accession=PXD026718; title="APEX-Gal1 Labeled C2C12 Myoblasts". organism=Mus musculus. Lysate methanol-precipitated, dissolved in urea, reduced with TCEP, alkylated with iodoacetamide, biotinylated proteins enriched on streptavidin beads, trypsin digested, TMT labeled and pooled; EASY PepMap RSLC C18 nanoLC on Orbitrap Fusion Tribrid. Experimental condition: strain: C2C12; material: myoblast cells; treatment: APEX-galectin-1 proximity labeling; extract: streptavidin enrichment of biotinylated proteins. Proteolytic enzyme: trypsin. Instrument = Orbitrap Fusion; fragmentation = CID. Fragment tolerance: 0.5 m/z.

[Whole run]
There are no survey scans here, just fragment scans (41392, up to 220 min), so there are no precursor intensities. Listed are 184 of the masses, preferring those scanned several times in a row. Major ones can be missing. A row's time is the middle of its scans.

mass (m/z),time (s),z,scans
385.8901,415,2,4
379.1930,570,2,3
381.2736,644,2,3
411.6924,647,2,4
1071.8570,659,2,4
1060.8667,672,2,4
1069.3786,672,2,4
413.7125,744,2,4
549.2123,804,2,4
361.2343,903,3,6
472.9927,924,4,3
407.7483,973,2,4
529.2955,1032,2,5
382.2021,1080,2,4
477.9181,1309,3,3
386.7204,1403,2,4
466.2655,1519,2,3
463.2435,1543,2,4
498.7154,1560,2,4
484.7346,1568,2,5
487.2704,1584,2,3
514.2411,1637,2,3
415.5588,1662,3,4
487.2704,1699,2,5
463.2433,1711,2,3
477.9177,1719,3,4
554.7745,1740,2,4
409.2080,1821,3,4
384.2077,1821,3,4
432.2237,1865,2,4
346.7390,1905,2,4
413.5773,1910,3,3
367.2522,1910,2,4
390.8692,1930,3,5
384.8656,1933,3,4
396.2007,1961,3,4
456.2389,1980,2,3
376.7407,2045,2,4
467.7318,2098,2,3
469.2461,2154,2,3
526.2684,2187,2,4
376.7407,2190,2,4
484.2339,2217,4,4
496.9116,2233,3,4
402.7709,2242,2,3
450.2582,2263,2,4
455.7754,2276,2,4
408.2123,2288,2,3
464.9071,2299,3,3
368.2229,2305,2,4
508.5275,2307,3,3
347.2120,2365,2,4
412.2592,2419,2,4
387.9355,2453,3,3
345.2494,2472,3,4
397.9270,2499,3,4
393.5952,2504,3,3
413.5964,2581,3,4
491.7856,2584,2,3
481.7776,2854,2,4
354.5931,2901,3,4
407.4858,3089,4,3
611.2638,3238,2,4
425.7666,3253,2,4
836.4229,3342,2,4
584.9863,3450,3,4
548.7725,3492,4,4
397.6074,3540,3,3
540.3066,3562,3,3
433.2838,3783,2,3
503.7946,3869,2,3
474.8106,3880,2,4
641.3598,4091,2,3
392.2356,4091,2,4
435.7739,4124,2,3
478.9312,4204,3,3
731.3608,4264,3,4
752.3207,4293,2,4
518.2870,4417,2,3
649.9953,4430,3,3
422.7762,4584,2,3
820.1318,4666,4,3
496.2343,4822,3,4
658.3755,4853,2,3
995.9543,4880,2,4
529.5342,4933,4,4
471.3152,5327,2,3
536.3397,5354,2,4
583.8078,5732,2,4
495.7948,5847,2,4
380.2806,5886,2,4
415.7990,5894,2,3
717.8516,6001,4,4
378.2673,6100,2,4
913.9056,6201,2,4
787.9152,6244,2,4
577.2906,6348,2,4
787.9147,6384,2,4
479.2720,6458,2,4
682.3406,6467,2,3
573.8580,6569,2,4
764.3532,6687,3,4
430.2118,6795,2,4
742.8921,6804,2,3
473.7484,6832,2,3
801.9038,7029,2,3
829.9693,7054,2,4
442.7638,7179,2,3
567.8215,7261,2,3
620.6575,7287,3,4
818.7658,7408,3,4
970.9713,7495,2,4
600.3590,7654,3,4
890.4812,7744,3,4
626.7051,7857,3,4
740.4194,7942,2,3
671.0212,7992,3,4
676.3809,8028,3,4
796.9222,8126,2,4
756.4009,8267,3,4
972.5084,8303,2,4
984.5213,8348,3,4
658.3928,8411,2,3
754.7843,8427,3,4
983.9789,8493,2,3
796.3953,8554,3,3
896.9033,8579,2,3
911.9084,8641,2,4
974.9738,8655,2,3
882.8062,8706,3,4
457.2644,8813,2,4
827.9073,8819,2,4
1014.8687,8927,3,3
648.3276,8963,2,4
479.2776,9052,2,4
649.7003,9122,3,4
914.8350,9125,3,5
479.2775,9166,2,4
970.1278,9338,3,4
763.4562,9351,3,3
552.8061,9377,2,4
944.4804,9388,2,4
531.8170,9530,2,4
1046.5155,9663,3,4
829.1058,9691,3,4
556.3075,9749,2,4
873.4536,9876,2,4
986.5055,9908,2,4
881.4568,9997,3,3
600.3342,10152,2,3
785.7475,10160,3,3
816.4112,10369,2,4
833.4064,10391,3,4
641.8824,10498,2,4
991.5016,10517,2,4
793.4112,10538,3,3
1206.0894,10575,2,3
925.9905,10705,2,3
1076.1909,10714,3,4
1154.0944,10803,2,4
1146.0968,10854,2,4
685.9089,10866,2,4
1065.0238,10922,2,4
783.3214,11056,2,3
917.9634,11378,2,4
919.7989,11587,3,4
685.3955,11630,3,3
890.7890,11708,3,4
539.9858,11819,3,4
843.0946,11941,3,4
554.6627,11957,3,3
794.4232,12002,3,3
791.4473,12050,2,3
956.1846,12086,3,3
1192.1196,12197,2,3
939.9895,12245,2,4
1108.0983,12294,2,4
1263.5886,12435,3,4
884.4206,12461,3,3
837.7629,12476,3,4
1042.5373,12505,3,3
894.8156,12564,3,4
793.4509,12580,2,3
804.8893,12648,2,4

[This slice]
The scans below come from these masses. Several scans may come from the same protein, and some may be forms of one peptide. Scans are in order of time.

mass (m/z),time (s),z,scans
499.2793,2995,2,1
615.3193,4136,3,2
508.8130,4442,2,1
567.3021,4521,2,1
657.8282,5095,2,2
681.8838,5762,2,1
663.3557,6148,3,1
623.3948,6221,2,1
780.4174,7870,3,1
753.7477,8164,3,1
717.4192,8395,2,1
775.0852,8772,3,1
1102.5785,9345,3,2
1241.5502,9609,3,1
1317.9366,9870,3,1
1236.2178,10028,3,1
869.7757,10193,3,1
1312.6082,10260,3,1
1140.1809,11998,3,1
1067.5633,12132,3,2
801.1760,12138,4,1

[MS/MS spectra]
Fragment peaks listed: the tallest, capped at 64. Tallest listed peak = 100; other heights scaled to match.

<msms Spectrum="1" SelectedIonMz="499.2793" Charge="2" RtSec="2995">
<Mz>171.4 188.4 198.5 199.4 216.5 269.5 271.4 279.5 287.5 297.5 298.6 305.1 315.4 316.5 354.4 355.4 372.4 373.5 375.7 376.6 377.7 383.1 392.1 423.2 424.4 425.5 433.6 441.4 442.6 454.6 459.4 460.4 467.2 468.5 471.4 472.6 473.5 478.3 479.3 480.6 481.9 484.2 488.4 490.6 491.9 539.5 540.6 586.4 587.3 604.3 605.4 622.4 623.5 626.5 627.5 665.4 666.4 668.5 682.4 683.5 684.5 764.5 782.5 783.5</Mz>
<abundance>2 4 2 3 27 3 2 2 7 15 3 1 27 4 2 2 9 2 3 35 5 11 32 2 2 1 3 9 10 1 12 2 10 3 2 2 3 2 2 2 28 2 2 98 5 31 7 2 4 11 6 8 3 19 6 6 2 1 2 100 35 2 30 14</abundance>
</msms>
Identified fragments: 376.6 = y1, 539.5 = y2, 626.5 = y3, 683.5 = y4, 782.5 = y5, 392.1 = y5^2+, 442.6 = y6^2+, 216.5 = b2, 315.4 = b3, 372.4 = b4, 459.4 = b5, 622.4 = b6, 383.1 = y5-H2O^2+, 297.5 = b3-H2O, 354.4 = b4-H2O, 441.4 = b5-H2O, 604.3 = b6-H2O, 287.5 = a3, 490.6 = prec-H2O^2+, 373.5 = b4 isotope, 377.7 = y1 isotope, 460.4 = b5 isotope, 540.6 = y2 isotope, 623.5 = b6 isotope, 627.5 = y3 isotope, 684.5 = y4 isotope, 783.5 = y5 isotope
Possible peptides:
* NTVGSYK(tmt), probability 0.99
Protein: Adhesion G protein-coupled receptor E5 (Adgre5, Q9Z0M6)

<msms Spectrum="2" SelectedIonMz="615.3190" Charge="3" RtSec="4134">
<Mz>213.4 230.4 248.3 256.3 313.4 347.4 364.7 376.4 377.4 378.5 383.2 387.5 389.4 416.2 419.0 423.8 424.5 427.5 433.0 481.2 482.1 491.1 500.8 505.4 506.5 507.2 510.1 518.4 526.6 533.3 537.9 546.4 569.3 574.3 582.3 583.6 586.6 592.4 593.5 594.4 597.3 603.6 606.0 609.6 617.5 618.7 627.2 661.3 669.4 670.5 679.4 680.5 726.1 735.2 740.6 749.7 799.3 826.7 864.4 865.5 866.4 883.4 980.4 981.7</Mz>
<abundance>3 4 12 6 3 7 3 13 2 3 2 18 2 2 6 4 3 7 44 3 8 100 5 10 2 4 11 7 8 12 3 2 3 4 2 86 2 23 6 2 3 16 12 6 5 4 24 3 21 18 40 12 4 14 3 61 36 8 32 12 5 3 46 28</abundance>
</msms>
Identified fragments: 376.4 = y1, 505.4 = y2, 592.4 = y3, 679.4 = y4, 826.7 = y5, 883.4 = y6, 980.4 = y7, 491.1 = y7^2+, 669.4 = y8^2+, 749.7 = y9^2+, 799.3 = y10^2+, 533.3 = y10^3+, 248.3 = b2, 347.4 = b3, 507.2 = b4, 864.4 = b5, 433.0 = b5^2+, 510.1 = b7^2+, 583.6 = b8^2+, 627.2 = b9^2+, 735.2 = b11^2+, 377.4 = y1 isotope, 506.5 = y2 isotope, 593.5 = y3 isotope, 680.5 = y4 isotope, 865.5 = b5 isotope
Possible peptides:
* SC(cam)VC(cam)K(tmt)PGFSSEK(tmt), probability 0.99
Protein: Adhesion G protein-coupled receptor E5 (Adgre5, Q9Z0M6)

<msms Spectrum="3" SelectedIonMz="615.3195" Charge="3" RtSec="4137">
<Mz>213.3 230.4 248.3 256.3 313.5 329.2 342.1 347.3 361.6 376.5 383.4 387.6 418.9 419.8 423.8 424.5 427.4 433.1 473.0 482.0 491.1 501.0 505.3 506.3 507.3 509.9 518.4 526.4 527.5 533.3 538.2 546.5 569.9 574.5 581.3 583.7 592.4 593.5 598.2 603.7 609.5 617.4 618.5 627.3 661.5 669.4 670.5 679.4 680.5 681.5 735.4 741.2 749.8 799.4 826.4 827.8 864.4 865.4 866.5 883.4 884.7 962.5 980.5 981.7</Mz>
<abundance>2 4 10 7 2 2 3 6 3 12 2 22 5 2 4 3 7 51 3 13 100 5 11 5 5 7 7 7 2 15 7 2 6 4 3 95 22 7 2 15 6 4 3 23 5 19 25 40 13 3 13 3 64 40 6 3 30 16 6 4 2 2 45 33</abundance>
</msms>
The same precursor as scan 2 and at about the same time. Shared peaks include scan 2's y5, y6, y7, y7^2+, y8^2+, y9^2+, y10^2+ and y10^3+.
Identified fragments: 376.5 = y1, 505.3 = y2, 592.4 = y3, 679.4 = y4, 826.4 = y5, 883.4 = y6, 980.5 = y7, 491.1 = y7^2+, 669.4 = y8^2+, 749.8 = y9^2+, 799.4 = y10^2+, 533.3 = y10^3+, 248.3 = b2, 347.3 = b3, 507.3 = b4, 864.4 = b5, 509.9 = b7^2+, 583.7 = b8^2+, 670.5 = b10^2+, 329.2 = b3-H2O, 593.5 = y3 isotope, 680.5 = y4 isotope, 865.4 = b5 isotope
Possible peptides:
* SC(cam)VC(cam)K(tmt)PGFSSEK(tmt), probability 0.99
Protein: Adhesion G protein-coupled receptor E5 (Adgre5, Q9Z0M6)

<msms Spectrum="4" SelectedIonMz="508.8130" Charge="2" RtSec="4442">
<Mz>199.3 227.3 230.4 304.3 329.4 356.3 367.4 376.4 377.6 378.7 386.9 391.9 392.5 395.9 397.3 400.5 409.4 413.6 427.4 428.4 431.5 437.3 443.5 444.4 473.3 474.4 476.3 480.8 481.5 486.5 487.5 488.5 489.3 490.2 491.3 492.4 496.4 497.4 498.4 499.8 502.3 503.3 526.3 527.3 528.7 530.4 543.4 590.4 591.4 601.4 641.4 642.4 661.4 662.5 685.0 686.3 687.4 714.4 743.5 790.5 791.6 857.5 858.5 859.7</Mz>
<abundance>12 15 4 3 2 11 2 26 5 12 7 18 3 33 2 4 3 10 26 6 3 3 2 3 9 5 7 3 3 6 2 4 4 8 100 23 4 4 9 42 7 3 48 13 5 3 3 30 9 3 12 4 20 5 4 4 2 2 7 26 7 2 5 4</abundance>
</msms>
Identified fragments: 376.4 = y1, 491.3 = y2, 590.4 = y3, 661.4 = y4, 790.5 = y5, 395.9 = y5^2+, 227.3 = b2, 356.3 = b3, 427.4 = b4, 526.3 = b5, 641.4 = b6, 473.3 = y2-H2O, 199.3 = a2, 498.4 = a5, 499.8 = prec-H2O^2+, 377.6 = y1 isotope, 428.4 = b4 isotope, 492.4 = y2 isotope, 527.3 = b5 isotope, 591.4 = y3 isotope, 642.4 = b6 isotope, 662.5 = y4 isotope, 791.6 = y5 isotope
Possible peptides:
* LIEAVDK(tmt), probability 0.95
Protein: Adhesion G protein-coupled receptor E5 (Adgre5, Q9Z0M6)

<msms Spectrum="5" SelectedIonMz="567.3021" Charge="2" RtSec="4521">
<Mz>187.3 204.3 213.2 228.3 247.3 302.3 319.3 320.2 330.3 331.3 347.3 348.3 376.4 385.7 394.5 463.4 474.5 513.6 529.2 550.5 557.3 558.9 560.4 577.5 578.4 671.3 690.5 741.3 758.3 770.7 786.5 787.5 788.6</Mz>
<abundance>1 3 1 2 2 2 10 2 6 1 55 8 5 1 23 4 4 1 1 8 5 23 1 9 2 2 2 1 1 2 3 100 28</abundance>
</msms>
Identified fragments: 376.4 = y1, 463.4 = y2, 577.5 = y3, 787.5 = y5, 394.5 = y5^2+, 474.5 = y6^2+, 347.3 = b2, 557.3 = b4, 319.3 = a2, 578.4 = y3 isotope, 788.6 = y5 isotope
Possible peptides:
* WC(cam)PINSK(tmt), probability 0.99
Protein: Adhesion G protein-coupled receptor E5 (Adgre5, Q9Z0M6)

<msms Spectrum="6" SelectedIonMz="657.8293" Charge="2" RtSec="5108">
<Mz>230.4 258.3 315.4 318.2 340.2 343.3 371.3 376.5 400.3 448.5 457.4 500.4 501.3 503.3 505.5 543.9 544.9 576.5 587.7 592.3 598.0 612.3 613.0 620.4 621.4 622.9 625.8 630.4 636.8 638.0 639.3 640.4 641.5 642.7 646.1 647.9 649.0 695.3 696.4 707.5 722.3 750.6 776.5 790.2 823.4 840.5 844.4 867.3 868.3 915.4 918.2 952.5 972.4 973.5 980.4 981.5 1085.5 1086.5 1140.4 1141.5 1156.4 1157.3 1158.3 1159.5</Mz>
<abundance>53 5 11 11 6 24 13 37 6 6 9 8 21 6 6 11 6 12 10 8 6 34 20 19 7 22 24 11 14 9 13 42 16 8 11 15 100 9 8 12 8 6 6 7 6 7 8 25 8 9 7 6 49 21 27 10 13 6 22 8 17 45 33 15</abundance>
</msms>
Identified fragments: 695.3 = y5, 915.4 = y7, 972.4 = y8, 343.3 = b1, 400.3 = b2, 457.4 = b3, 620.4 = b4, 707.5 = b5, 867.3 = b6, 980.4 = b7, 1140.4 = b8, 840.5 = y6-H2O, 592.3 = a4, 952.5 = a7, 649.0 = prec-H2O^2+, 621.4 = b4 isotope, 868.3 = b6 isotope, 973.5 = y8 isotope, 981.5 = b7 isotope, 1141.5 = b8 isotope
Possible peptides:
* (tmt)-LGGYSC(cam)IC(cam)R, probability 0.99
Protein: Adhesion G protein-coupled receptor E5 (Adgre5, Q9Z0M6)

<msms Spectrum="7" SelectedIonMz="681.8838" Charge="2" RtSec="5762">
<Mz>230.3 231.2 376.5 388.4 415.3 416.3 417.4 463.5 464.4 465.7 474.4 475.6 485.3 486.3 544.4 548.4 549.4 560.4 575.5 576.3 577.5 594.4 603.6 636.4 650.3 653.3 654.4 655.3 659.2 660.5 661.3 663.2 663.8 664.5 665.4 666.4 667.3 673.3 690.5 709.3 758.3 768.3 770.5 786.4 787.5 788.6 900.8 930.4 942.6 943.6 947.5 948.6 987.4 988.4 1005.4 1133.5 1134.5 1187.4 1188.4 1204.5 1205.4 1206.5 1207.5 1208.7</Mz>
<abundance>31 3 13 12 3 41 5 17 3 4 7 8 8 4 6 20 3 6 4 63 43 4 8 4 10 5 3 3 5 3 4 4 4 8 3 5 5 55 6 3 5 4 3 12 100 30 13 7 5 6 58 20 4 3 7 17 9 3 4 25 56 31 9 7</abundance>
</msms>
Against scan 5, this peptide measures about 229.16 Da heavier. The peaks in common include scan 5's y1, y2, y5 and y6^2+. Moved by the same mass: that scan's b2 to 576.3, b4 to 786.4.
Identified fragments: 376.5 = y1, 463.5 = y2, 690.5 = y4, 787.5 = y5, 947.5 = y6, 474.4 = y6^2+, 416.3 = b1, 576.3 = b2, 786.4 = b4, 987.4 = b6, 560.4 = y3-NH3, 770.5 = y5-NH3, 655.3 = b3-H2O, 388.4 = a1, 548.4 = a2, 417.4 = b1 isotope, 464.4 = y2 isotope, 788.6 = y5 isotope, 948.6 = y6 isotope, 988.4 = b6 isotope
Possible peptides:
* (tmt)-WC(cam)PINSK(tmt), probability 0.99
Protein: Adhesion G protein-coupled receptor E5 (Adgre5, Q9Z0M6)

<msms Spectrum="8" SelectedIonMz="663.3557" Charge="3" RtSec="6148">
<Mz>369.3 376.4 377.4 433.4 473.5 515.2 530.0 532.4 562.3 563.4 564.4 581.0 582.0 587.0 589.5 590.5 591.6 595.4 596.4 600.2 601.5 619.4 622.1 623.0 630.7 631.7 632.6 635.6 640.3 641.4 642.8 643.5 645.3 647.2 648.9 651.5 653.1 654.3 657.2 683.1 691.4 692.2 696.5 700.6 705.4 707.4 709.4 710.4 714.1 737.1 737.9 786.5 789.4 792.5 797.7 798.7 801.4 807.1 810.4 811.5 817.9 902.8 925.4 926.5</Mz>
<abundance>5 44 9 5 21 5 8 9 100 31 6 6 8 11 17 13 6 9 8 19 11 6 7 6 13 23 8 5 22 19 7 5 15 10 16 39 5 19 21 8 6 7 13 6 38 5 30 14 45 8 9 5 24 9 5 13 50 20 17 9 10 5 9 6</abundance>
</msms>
Identified fragments: 376.4 = y1, 562.3 = y2, 709.4 = y3, 810.4 = y4, 925.4 = y5, 786.5 = b5, 532.4 = b7^2+, 640.3 = b9^2+, 714.1 = b10^2+, 807.1 = b11^2+, 691.4 = y3-H2O, 792.5 = y4-H2O, 377.4 = y1 isotope, 563.4 = y2 isotope, 710.4 = y3 isotope, 811.5 = y4 isotope, 926.5 = y5 isotope
Possible peptides:
* IADEK(tmt)YNDTFWK(tmt), probability 0.98
Protein: Endoplasmin (Hsp90b1, P08113)

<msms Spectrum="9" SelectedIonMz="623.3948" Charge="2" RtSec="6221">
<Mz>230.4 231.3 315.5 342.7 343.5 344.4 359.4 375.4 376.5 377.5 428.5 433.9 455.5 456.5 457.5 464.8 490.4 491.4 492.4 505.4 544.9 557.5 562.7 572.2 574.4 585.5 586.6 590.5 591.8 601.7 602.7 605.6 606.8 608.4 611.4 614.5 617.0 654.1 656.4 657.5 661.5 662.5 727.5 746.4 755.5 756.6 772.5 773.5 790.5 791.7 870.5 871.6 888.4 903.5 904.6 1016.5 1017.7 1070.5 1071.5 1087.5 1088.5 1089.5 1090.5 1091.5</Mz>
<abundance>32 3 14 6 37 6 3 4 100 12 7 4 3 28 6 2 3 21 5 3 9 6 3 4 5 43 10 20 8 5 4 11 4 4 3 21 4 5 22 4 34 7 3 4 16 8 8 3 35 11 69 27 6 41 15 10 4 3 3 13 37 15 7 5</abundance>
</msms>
Compared with scan 4, the neutral mass is about 229.16 Da heavier. The peaks in common include scan 4's y1, y2, y3, y4 and y5. Moved by the same mass: scan 4's b2 to 456.5, b3 to 585.5, b4 to 656.4, b5 to 755.5, b6 to 870.5.
Identified fragments: 376.5 = y1, 491.4 = y2, 590.5 = y3, 661.5 = y4, 790.5 = y5, 903.5 = y6, 343.5 = b1, 456.5 = b2, 585.5 = b3, 656.4 = b4, 755.5 = b5, 870.5 = b6, 772.5 = y5-H2O, 315.5 = a1, 428.5 = a2, 557.5 = a3, 727.5 = a5, 614.5 = prec-H2O^2+, 377.5 = y1 isotope, 457.5 = b2 isotope, 492.4 = y2 isotope, 586.6 = b3 isotope, 657.5 = b4 isotope, 662.5 = y4 isotope, 756.6 = b5 isotope, 791.7 = y5 isotope, 871.6 = b6 isotope, 904.6 = y6 isotope
Possible peptides:
* (tmt)-LIEAVDK(tmt), probability 0.99
Protein: Adhesion G protein-coupled receptor E5 (Adgre5, Q9Z0M6)

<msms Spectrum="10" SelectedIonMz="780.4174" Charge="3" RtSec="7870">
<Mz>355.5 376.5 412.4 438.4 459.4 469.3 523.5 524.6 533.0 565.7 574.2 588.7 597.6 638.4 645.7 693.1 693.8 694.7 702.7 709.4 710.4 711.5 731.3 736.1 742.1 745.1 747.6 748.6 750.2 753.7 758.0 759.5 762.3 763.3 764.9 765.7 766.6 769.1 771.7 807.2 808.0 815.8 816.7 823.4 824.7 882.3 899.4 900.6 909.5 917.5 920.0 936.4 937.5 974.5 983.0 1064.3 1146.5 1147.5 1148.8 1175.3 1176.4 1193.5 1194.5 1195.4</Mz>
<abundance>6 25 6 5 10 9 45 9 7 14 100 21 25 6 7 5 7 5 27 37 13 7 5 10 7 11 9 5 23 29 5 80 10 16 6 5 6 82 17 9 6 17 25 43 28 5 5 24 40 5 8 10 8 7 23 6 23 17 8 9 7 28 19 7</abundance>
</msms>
Identified fragments: 376.5 = y1, 523.5 = y2, 709.4 = y3, 823.4 = y4, 412.4 = y4^2+, 936.4 = y5, 1146.5 = y7, 574.2 = y7^2+, 638.4 = y8^2+, 917.5 = b6, 459.4 = b6^2+, 533.0 = b7^2+, 1193.5 = b8, 597.6 = b8^2+, 645.7 = b9^2+, 815.8 = b12^2+, 899.4 = b6-H2O, 524.6 = y2 isotope, 710.4 = y3 isotope, 1147.5 = y7 isotope, 1194.5 = b8 isotope
Possible peptides:
* EATEK(tmt)EFEPLLNWM(ox)K(tmt), probability 0.99
Protein: Endoplasmin (Hsp90b1, P08113)

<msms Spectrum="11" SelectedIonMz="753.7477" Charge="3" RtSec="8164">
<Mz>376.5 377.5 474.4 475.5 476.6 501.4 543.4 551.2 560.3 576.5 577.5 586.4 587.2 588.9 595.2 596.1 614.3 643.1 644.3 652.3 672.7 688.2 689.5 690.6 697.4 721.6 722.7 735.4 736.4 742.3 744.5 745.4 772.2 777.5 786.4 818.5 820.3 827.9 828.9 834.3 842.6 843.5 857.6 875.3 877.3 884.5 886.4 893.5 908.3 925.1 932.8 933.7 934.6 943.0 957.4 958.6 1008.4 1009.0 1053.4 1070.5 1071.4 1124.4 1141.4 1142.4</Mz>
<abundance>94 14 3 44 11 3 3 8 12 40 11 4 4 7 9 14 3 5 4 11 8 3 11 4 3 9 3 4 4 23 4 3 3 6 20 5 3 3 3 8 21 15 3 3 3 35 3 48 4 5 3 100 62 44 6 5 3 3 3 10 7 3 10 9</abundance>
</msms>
Identified fragments: 376.5 = y1, 475.5 = y2, 576.5 = y3, 689.5 = y4, 818.5 = y5, 595.2 = y9^2+, 652.3 = y10^2+, 886.4 = b8, 1070.5 = b10, 1141.4 = b11, 721.6 = b14^2+, 786.4 = b15^2+, 842.6 = b16^2+, 933.7 = b18-H2O^2+, 377.5 = y1 isotope, 476.6 = y2 isotope, 577.5 = y3 isotope, 690.6 = y4 isotope, 1071.4 = b10 isotope, 1142.4 = b11 isotope
Possible peptides:
* LISLTDENALAGNEELTVK(tmt), probability 0.99
Protein: Endoplasmin (Hsp90b1, P08113)

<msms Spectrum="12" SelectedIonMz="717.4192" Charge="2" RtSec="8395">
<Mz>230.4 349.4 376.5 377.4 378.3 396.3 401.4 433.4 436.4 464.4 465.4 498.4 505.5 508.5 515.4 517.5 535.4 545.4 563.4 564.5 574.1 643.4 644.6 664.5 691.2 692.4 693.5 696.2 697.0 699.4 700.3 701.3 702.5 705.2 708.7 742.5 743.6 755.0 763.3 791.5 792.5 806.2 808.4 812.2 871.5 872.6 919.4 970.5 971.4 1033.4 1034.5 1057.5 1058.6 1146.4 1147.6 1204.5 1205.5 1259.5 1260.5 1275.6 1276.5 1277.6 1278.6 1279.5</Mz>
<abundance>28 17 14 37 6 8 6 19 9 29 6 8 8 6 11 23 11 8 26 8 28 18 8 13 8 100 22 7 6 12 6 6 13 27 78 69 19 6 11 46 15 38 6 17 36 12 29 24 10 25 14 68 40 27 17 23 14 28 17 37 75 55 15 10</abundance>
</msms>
Identified fragments: 401.4 = y3, 515.4 = y4, 643.4 = y5, 742.5 = y6, 871.5 = y7, 970.5 = y8, 1057.5 = y9, 377.4 = b1, 464.4 = b2, 563.4 = b3, 692.4 = b4, 791.5 = b5, 919.4 = b6, 1033.4 = b7, 1146.4 = b8, 498.4 = y4-NH3, 545.4 = b3-H2O, 349.4 = a1, 535.4 = a3, 436.4 = a2 or y7^2+, 708.7 = prec-H2O^2+, 378.3 = b1 isotope, 465.4 = b2 isotope, 564.5 = b3 isotope, 693.5 = b4 isotope, 743.6 = y6 isotope, 792.5 = b5 isotope, 872.6 = y7 isotope, 971.4 = y8 isotope, 1034.5 = b7 isotope, 1058.6 = y9 isotope, 1147.6 = b8 isotope
Possible peptides:
* (tmt)-FSVEVQNLLR, probability 0.99
Protein: Adhesion G protein-coupled receptor E5 (Adgre5, Q9Z0M6)

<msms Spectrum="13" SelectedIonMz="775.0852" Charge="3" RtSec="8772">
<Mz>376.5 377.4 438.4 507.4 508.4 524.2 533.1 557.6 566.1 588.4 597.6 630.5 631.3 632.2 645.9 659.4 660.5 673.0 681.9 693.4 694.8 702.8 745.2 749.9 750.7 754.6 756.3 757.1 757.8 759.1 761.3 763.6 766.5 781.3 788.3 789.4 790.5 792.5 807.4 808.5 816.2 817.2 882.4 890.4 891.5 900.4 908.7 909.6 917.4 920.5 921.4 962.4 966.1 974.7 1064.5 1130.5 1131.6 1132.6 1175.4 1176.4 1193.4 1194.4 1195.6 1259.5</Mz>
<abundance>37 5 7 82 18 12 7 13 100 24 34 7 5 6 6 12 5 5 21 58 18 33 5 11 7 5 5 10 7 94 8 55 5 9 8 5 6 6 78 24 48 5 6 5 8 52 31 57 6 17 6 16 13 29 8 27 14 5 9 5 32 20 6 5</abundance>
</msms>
Compared with scan 10, the neutral mass is about 16.00 Da lighter. The peaks in common include that scan's b6, b8, b8^2+, b9^2+, b12^2+ and y1. Shifted by that mass: scan 10's y2 to 507.4, y3 to 693.4, y4 to 807.4, y5 to 920.5, y7 to 1130.5.
Identified fragments: 376.5 = y1, 507.4 = y2, 693.4 = y3, 807.4 = y4, 920.5 = y5, 1130.5 = y7, 566.1 = y7^2+, 1259.5 = y8, 630.5 = y8^2+, 788.3 = b5, 917.4 = b6, 1064.5 = b7, 1193.4 = b8, 597.6 = b8^2+, 645.9 = b9^2+, 702.8 = b10^2+, 759.1 = b11^2+, 816.2 = b12^2+, 908.7 = b13^2+, 974.7 = b14^2+, 588.4 = b8-H2O^2+, 749.9 = b11-H2O^2+, 524.2 = b7-NH3^2+ or b7-H2O^2+, 377.4 = y1 isotope, 508.4 = y2 isotope, 808.5 = y4 isotope, 921.4 = y5 isotope, 1131.6 = y7 isotope, 1194.4 = b8 isotope
Possible peptides:
* EATEK(tmt)EFEPLLNWMK(tmt), probability 0.99
Protein: Endoplasmin (Hsp90b1, P08113)

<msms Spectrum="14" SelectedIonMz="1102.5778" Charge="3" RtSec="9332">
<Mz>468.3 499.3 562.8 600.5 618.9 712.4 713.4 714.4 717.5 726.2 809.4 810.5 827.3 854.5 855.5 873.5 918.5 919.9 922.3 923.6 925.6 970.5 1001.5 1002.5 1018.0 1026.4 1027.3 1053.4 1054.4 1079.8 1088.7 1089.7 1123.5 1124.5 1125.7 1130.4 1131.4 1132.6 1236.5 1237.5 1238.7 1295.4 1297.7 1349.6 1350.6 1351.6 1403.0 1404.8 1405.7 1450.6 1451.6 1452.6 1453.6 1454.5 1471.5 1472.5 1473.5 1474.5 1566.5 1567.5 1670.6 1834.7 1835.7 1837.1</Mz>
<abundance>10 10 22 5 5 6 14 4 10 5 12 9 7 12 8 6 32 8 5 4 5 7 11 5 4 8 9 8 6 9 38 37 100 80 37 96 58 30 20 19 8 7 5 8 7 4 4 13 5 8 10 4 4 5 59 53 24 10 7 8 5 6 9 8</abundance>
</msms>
Identified fragments: 717.5 = y6, 854.5 = y7, 925.6 = y8, 1026.4 = y9, 1123.5 = y10, 562.8 = y10^2+, 1236.5 = y11, 618.9 = y11^2+, 1349.6 = y12, 1450.6 = y13, 1088.7 = y19^2+, 499.3 = b3, 600.5 = b4, 713.4 = b5, 873.5 = b6, 1001.5 = b7, 1130.4 = b8, 1471.5 = b11, 1295.4 = b21^2+, 1403.0 = b23^2+, 1566.5 = b26^2+, 1079.8 = y19-H2O^2+, 1454.5 = b11-NH3, 714.4 = b5 isotope, 855.5 = y7 isotope, 1002.5 = b7 isotope, 1124.5 = y10 isotope, 1131.4 = b8 isotope, 1237.5 = y11 isotope, 1350.6 = y12 isotope, 1472.5 = b11 isotope
Possible peptides:
* (tmt)-GPDTIC(cam)QEPPFPTWTLLPTAHSQTLLR, probability 0.99
Protein: Adhesion G protein-coupled receptor E5 (Adgre5, Q9Z0M6)

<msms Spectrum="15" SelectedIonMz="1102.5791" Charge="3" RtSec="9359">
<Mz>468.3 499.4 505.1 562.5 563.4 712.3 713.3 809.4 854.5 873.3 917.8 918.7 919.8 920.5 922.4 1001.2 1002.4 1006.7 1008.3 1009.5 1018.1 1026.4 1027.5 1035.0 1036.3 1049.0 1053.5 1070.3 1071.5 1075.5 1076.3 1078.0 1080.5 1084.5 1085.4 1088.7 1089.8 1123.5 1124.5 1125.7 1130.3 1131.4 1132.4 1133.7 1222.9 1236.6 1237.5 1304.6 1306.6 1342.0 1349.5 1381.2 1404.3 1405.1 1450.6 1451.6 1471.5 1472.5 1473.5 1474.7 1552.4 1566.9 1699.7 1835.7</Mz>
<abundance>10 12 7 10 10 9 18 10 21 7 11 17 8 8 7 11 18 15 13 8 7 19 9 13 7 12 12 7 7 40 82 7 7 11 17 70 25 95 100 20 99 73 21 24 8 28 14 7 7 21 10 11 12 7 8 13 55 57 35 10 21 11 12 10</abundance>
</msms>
The same precursor as scan 14 and at about the same time. Recurring here: scan 14's b8, b11, y9, y10, y11, y12, y13 and y19^2+.
Identified fragments: 1026.4 = y9, 1123.5 = y10, 1236.6 = y11, 1349.5 = y12, 1450.6 = y13, 917.8 = y16^2+, 1088.7 = y19^2+, 1404.3 = y24^2+, 713.3 = b5, 873.3 = b6, 1130.3 = b8, 1471.5 = b11, 1306.6 = b10-H2O, 1027.5 = y9 isotope, 1131.4 = b8 isotope, 1237.5 = y11 isotope, 1472.5 = b11 isotope
Possible peptides:
* (tmt)-GPDTIC(cam)QEPPFPTWTLLPTAHSQTLLR, probability 0.90
Protein: Adhesion G protein-coupled receptor E5 (Adgre5, Q9Z0M6)

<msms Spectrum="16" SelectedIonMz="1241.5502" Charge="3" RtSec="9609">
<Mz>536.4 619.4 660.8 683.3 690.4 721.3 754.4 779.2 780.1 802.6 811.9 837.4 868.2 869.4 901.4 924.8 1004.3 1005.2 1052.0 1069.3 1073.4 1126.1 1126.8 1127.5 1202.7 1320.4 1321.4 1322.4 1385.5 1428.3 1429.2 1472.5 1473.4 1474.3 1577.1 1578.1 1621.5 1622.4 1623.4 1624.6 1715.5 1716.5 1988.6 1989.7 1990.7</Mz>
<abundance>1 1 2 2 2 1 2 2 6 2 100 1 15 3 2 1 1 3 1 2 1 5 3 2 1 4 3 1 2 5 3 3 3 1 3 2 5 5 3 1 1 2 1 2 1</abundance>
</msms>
Identified fragments: 1320.4 = y9, 1621.5 = y12, 1126.1 = y17^2+, 1428.3 = y22^2+, 1577.1 = y25^2+, 868.2 = b8, 1472.5 = b13, 869.4 = b8 isotope, 1321.4 = y9 isotope, 1473.4 = b13 isotope, 1622.4 = y12 isotope
Possible peptides:
* ELITNPAESC(cam)EDINEC(cam)LLPGFSC(cam)GDFAM(ox)C(cam)K(tmt), probability 0.90
Protein: Adhesion G protein-coupled receptor E5 (Adgre5, Q9Z0M6)

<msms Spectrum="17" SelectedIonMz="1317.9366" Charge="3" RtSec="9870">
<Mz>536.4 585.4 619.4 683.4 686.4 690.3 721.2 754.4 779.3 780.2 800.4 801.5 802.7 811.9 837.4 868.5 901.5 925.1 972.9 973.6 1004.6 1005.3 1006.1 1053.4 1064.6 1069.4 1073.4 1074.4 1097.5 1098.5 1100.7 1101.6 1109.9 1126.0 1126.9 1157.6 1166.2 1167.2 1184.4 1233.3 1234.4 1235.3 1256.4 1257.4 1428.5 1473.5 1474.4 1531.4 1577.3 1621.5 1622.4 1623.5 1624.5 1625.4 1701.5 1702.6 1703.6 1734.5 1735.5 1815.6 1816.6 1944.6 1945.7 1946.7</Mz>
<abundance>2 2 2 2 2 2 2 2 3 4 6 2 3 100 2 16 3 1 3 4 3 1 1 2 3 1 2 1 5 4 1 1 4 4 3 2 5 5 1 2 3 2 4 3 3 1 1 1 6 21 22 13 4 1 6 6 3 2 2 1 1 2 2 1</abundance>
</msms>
Against scan 16, the neutral mass is about 229.16 Da heavier. Recurring here: scan 16's y12 and y17^2+. Shifted by that mass: scan 16's b8 to 1097.5, b13 to 1701.5.
Identified fragments: 901.5 = y5, 1233.3 = y8, 1621.5 = y12, 811.9 = y12^2+, 1004.6 = y15^2+, 1126.0 = y17^2+, 800.4 = b5, 1097.5 = b8, 1701.5 = b13, 972.9 = b15^2+, 1166.2 = b18^2+, 801.5 = b5 isotope, 1098.5 = b8 isotope, 1622.4 = y12 isotope, 1702.6 = b13 isotope
Possible peptides:
* (tmt)-ELITNPAESC(cam)EDINEC(cam)LLPGFSC(cam)GDFAM(ox)C(cam)K(tmt), probability 0.99
Protein: Adhesion G protein-coupled receptor E5 (Adgre5, Q9Z0M6)

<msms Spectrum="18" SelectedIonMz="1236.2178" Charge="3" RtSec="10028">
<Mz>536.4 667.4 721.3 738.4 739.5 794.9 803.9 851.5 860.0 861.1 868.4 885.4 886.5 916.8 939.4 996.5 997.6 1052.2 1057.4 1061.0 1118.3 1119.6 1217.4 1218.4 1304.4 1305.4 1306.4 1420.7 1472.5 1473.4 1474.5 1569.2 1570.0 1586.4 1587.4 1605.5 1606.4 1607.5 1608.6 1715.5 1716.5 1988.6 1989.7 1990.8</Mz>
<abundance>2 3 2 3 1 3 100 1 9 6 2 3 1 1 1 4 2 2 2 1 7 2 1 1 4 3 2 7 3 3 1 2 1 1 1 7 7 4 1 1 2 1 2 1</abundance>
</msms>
Compared with scan 16, this peptide measures about 16.00 Da lighter. Recurring here: that scan's b13. Shifted by that mass, divided by the ion's charge: scan 16's y9 to 1304.4, y12 to 1605.5, y17^2+ to 1118.3.
Identified fragments: 536.4 = y2, 667.4 = y3, 738.4 = y4, 885.4 = y5, 1304.4 = y9, 1605.5 = y12, 860.0 = y13^2+, 996.5 = y15^2+, 1118.3 = y17^2+, 1472.5 = b13, 1119.6 = b20-H2O^2+, 886.5 = y5 isotope, 1305.4 = y9 isotope, 1473.4 = b13 isotope, 1606.4 = y12 isotope
Possible peptides:
* ELITNPAESC(cam)EDINEC(cam)LLPGFSC(cam)GDFAMC(cam)K(tmt), probability 0.99
Protein: Adhesion G protein-coupled receptor E5 (Adgre5, Q9Z0M6)

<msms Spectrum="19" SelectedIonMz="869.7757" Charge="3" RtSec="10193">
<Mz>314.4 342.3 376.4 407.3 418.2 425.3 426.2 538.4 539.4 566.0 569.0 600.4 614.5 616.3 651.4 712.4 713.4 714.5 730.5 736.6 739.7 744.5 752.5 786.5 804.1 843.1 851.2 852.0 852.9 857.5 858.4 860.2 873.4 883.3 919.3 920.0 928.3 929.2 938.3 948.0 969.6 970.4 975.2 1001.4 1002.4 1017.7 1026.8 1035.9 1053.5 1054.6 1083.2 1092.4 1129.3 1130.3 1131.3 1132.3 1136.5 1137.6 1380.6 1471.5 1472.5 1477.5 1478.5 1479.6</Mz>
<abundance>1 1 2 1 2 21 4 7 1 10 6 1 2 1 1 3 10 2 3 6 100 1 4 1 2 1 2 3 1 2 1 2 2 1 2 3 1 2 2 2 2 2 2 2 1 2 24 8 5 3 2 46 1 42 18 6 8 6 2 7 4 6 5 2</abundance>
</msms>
Relative to scan 14, the neutral mass is about 698.41 Da lighter. Recurring here: scan 14's b5, b6, b7, b8 and b11. Moved by the same mass, divided by the ion's charge: that scan's y10 to 425.3 (y4 here), y11 to 538.4 (y5 here), y13 to 752.5 (y7 here), y19^2+ to 739.7 (y13^2+ here).
Identified fragments: 425.3 = y4, 538.4 = y5, 752.5 = y7, 1136.5 = y10, 569.0 = y10^2+, 1477.5 = y13, 739.7 = y13^2+, 713.4 = b5, 873.4 = b6, 1001.4 = b7, 1130.3 = b8, 566.0 = b8^2+, 1471.5 = b11, 736.6 = b11^2+, 1035.9 = b16^2+, 1092.4 = b17^2+, 730.5 = y13-H2O^2+, 919.3 = b14-H2O^2+, 1026.8 = b16-H2O^2+, 426.2 = y4 isotope, 539.4 = y5 isotope, 714.5 = b5 isotope, 1002.4 = b7 isotope, 1131.3 = b8 isotope, 1137.6 = y10 isotope, 1472.5 = b11 isotope, 1478.5 = y13 isotope
Possible peptides:
* (tmt)-GPDTIC(cam)QEPPFPTWTLLPTAH, probability 0.99
Protein: Adhesion G protein-coupled receptor E5 (Adgre5, Q9Z0M6)

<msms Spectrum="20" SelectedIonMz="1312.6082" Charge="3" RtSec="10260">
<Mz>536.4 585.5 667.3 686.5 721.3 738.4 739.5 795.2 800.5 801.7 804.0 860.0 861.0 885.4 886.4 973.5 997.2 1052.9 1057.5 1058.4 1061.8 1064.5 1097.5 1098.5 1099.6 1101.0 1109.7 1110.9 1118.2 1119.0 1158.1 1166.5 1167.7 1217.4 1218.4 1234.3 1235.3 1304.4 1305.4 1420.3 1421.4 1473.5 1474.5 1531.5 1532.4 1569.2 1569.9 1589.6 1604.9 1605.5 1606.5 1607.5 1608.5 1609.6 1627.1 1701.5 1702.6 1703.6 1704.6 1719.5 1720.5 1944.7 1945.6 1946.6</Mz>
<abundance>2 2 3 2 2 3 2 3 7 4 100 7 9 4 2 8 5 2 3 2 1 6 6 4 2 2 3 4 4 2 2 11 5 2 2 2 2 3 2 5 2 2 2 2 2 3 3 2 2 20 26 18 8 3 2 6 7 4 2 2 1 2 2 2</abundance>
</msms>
Against scan 18, this peptide measures about 229.17 Da heavier. The peaks in common include scan 18's y2, y3, y4, y5, y9, y12, y13^2+ and y17^2+.
Identified fragments: 536.4 = y2, 667.3 = y3, 738.4 = y4, 885.4 = y5, 1057.5 = y7, 1217.4 = y8, 1304.4 = y9, 1605.5 = y12, 860.0 = y13^2+, 1118.2 = y17^2+, 1420.3 = y22^2+, 585.5 = b3, 686.5 = b4, 800.5 = b5, 1097.5 = b8, 1234.3 = b20-H2O^2+, 1166.5 = b9-H2O or b18^2+, 739.5 = y4 isotope, 801.7 = b5 isotope, 886.4 = y5 isotope, 1058.4 = y7 isotope, 1098.5 = b8 isotope, 1218.4 = y8 isotope, 1305.4 = y9 isotope
Possible peptides:
* (tmt)-ELITNPAESC(cam)EDINEC(cam)LLPGFSC(cam)GDFAMC(cam)K(tmt), probability 0.99
Protein: Adhesion G protein-coupled receptor E5 (Adgre5, Q9Z0M6)

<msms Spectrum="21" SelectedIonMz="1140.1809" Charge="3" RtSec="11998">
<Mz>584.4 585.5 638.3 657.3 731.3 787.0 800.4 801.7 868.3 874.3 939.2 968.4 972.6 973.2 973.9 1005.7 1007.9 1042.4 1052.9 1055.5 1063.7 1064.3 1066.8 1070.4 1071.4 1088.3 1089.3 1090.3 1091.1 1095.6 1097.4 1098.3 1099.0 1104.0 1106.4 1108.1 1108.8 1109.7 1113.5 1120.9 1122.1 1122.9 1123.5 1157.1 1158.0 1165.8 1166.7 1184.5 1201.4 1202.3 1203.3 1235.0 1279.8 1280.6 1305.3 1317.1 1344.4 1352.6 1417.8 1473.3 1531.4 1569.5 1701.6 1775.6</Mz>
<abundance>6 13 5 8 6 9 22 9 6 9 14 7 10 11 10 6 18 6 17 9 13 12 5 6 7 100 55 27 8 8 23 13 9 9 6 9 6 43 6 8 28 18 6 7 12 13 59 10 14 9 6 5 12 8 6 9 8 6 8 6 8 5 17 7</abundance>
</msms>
Against scan 20, the neutral mass is about 517.28 Da lighter. Recurring here: that scan's b5 and b8. Shifted by that mass: that scan's y12 to 1088.3 (y10 here).
Identified fragments: 1088.3 = y10, 1201.4 = y11, 800.4 = b5, 968.4 = b7, 1097.4 = b8, 1184.5 = b9, 1052.9 = b16^2+, 1109.7 = b17^2+, 1317.1 = b21^2+, 1070.4 = y10-H2O, 1157.1 = b18-H2O^2+, 973.2 = y9-H2O or b15^2+, 1089.3 = y10 isotope, 1098.3 = b8 isotope, 1202.3 = y11 isotope
Possible peptides:
* (tmt)-ELITNPAESC(cam)EDINEC(cam)LLPGFSC(cam)GDFAM, probability 0.90
Protein: Adhesion G protein-coupled receptor E5 (Adgre5, Q9Z0M6)

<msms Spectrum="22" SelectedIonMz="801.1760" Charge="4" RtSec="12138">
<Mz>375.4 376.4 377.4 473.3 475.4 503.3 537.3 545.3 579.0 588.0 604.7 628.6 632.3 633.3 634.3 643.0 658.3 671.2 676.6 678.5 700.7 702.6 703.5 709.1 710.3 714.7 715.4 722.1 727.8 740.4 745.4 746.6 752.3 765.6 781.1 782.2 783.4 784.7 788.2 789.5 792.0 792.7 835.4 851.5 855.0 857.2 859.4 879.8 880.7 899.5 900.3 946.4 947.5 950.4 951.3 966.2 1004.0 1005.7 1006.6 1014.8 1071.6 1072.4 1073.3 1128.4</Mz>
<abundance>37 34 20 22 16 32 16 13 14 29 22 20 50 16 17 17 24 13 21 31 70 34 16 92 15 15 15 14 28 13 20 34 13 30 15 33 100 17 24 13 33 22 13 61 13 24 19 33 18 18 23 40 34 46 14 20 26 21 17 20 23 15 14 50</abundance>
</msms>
Identified fragments: 375.4 = y3, 503.3 = y4, 632.3 = y5, 745.4 = y6, 859.4 = y7, 946.4 = y8, 722.1 = y13^2+, 835.4 = y15^2+, 899.5 = y16^2+, 950.4 = y17^2+, 879.8 = b13^2+, 1071.6 = b17^2+, 1128.4 = b18^2+, 633.3 = y5 isotope
Possible peptides:
* (tmt)-LLEDPM(ox)ETQTQQVAAQLLSNLEQSLR at M+1, probability 0.80
* (tmt)-LLEDP(ox)METQTQQVAAQLLSNLEQSLR at M+1, probability 0.05
* anything else, probability 0.15
Protein: Adhesion G protein-coupled receptor E5 (Adgre5, Q9Z0M6)

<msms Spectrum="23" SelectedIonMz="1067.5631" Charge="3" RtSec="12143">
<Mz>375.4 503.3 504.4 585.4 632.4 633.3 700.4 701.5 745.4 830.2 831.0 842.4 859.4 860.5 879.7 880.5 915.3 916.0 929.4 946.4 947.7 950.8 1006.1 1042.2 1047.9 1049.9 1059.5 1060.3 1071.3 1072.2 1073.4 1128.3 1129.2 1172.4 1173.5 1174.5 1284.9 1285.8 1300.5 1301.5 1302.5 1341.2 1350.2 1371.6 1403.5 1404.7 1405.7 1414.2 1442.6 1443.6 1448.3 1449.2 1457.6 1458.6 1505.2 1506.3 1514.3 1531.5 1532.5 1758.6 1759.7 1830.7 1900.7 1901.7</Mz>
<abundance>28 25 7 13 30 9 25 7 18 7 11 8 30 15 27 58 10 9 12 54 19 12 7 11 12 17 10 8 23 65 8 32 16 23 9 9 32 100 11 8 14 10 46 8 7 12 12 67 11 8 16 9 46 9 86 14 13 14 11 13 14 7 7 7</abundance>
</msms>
Identified fragments: 375.4 = y3, 503.3 = y4, 632.4 = y5, 745.4 = y6, 859.4 = y7, 946.4 = y8, 1059.5 = y9, 585.4 = b3, 700.4 = b4, 1073.4 = b7, 1302.5 = b9, 915.3 = b14^2+, 950.8 = b15^2+, 1128.3 = b18^2+, 1284.9 = b21^2+, 1414.2 = b23^2+, 1457.6 = b24^2+, 842.4 = y7-NH3, 929.4 = y8-NH3, 1006.1 = b16-H2O^2+, 1404.7 = b23-H2O^2+, 1448.3 = b24-H2O^2+, 504.4 = y4 isotope, 633.3 = y5 isotope, 701.5 = b4 isotope, 860.5 = y7 isotope, 1060.3 = y9 isotope
Possible peptides:
* (tmt)-LLEDPM(ox)ETQTQQVAAQLLSNLEQSLR, probability 0.99
Protein: Adhesion G protein-coupled receptor E5 (Adgre5, Q9Z0M6)

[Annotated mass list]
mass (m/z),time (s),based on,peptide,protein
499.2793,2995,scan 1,NTVGSYK(tmt),Adgre5
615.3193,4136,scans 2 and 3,SC(cam)VC(cam)K(tmt)PGFSSEK(tmt),Adgre5
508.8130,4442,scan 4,LIEAVDK(tmt),Adgre5
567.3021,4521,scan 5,WC(cam)PINSK(tmt),Adgre5
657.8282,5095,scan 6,(tmt)-LGGYSC(cam)IC(cam)R,Adgre5
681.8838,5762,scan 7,(tmt)-WC(cam)PINSK(tmt),Adgre5
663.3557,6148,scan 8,IADEK(tmt)YNDTFWK(tmt),Hsp90b1
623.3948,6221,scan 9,(tmt)-LIEAVDK(tmt),Adgre5
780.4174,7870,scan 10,EATEK(tmt)EFEPLLNWM(ox)K(tmt),Hsp90b1
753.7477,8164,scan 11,LISLTDENALAGNEELTVK(tmt),Hsp90b1
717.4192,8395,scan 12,(tmt)-FSVEVQNLLR,Adgre5
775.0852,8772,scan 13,EATEK(tmt)EFEPLLNWMK(tmt),Hsp90b1
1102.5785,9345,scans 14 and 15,(tmt)-GPDTIC(cam)QEPPFPTWTLLPTAHSQTLLR,Adgre5
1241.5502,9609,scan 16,ELITNPAESC(cam)EDINEC(cam)LLPGFSC(cam)GDFAM(ox)C(cam)K(tmt),Adgre5
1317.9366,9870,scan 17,(tmt)-ELITNPAESC(cam)EDINEC(cam)LLPGFSC(cam)GDFAM(ox)C(cam)K(tmt),Adgre5
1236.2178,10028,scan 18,ELITNPAESC(cam)EDINEC(cam)LLPGFSC(cam)GDFAMC(cam)K(tmt),Adgre5
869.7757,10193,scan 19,(tmt)-GPDTIC(cam)QEPPFPTWTLLPTAH,Adgre5
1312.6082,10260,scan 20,(tmt)-ELITNPAESC(cam)EDINEC(cam)LLPGFSC(cam)GDFAMC(cam)K(tmt),Adgre5
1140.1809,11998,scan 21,(tmt)-ELITNPAESC(cam)EDINEC(cam)LLPGFSC(cam)GDFAM,Adgre5
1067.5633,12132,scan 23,(tmt)-LLEDPM(ox)ETQTQQVAAQLLSNLEQSLR,Adgre5
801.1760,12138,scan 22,(tmt)-LLEDPM(ox)ETQTQQVAAQLLSNLEQSLR at M+1 (site uncertain),Adgre5

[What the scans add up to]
- Scans 1, 2, 3, 4, 5, 6, 7, 9, 12, 14, 15, 16, 17, 18, 19, 20, 21, 22 and 23: 11 peptides of Adhesion G protein-coupled receptor E5 (Adgre5, Q9Z0M6). These scans cover residues 34-40, 46-87, 186-194, 233-239, 255-291 and 305-337 of its 818 residues.
- Scans 8, 10, 11 and 13: 3 peptides of Endoplasmin (Hsp90b1, P08113). These scans cover residues 117-135, 475-486 and 609-623 of its 802 residues.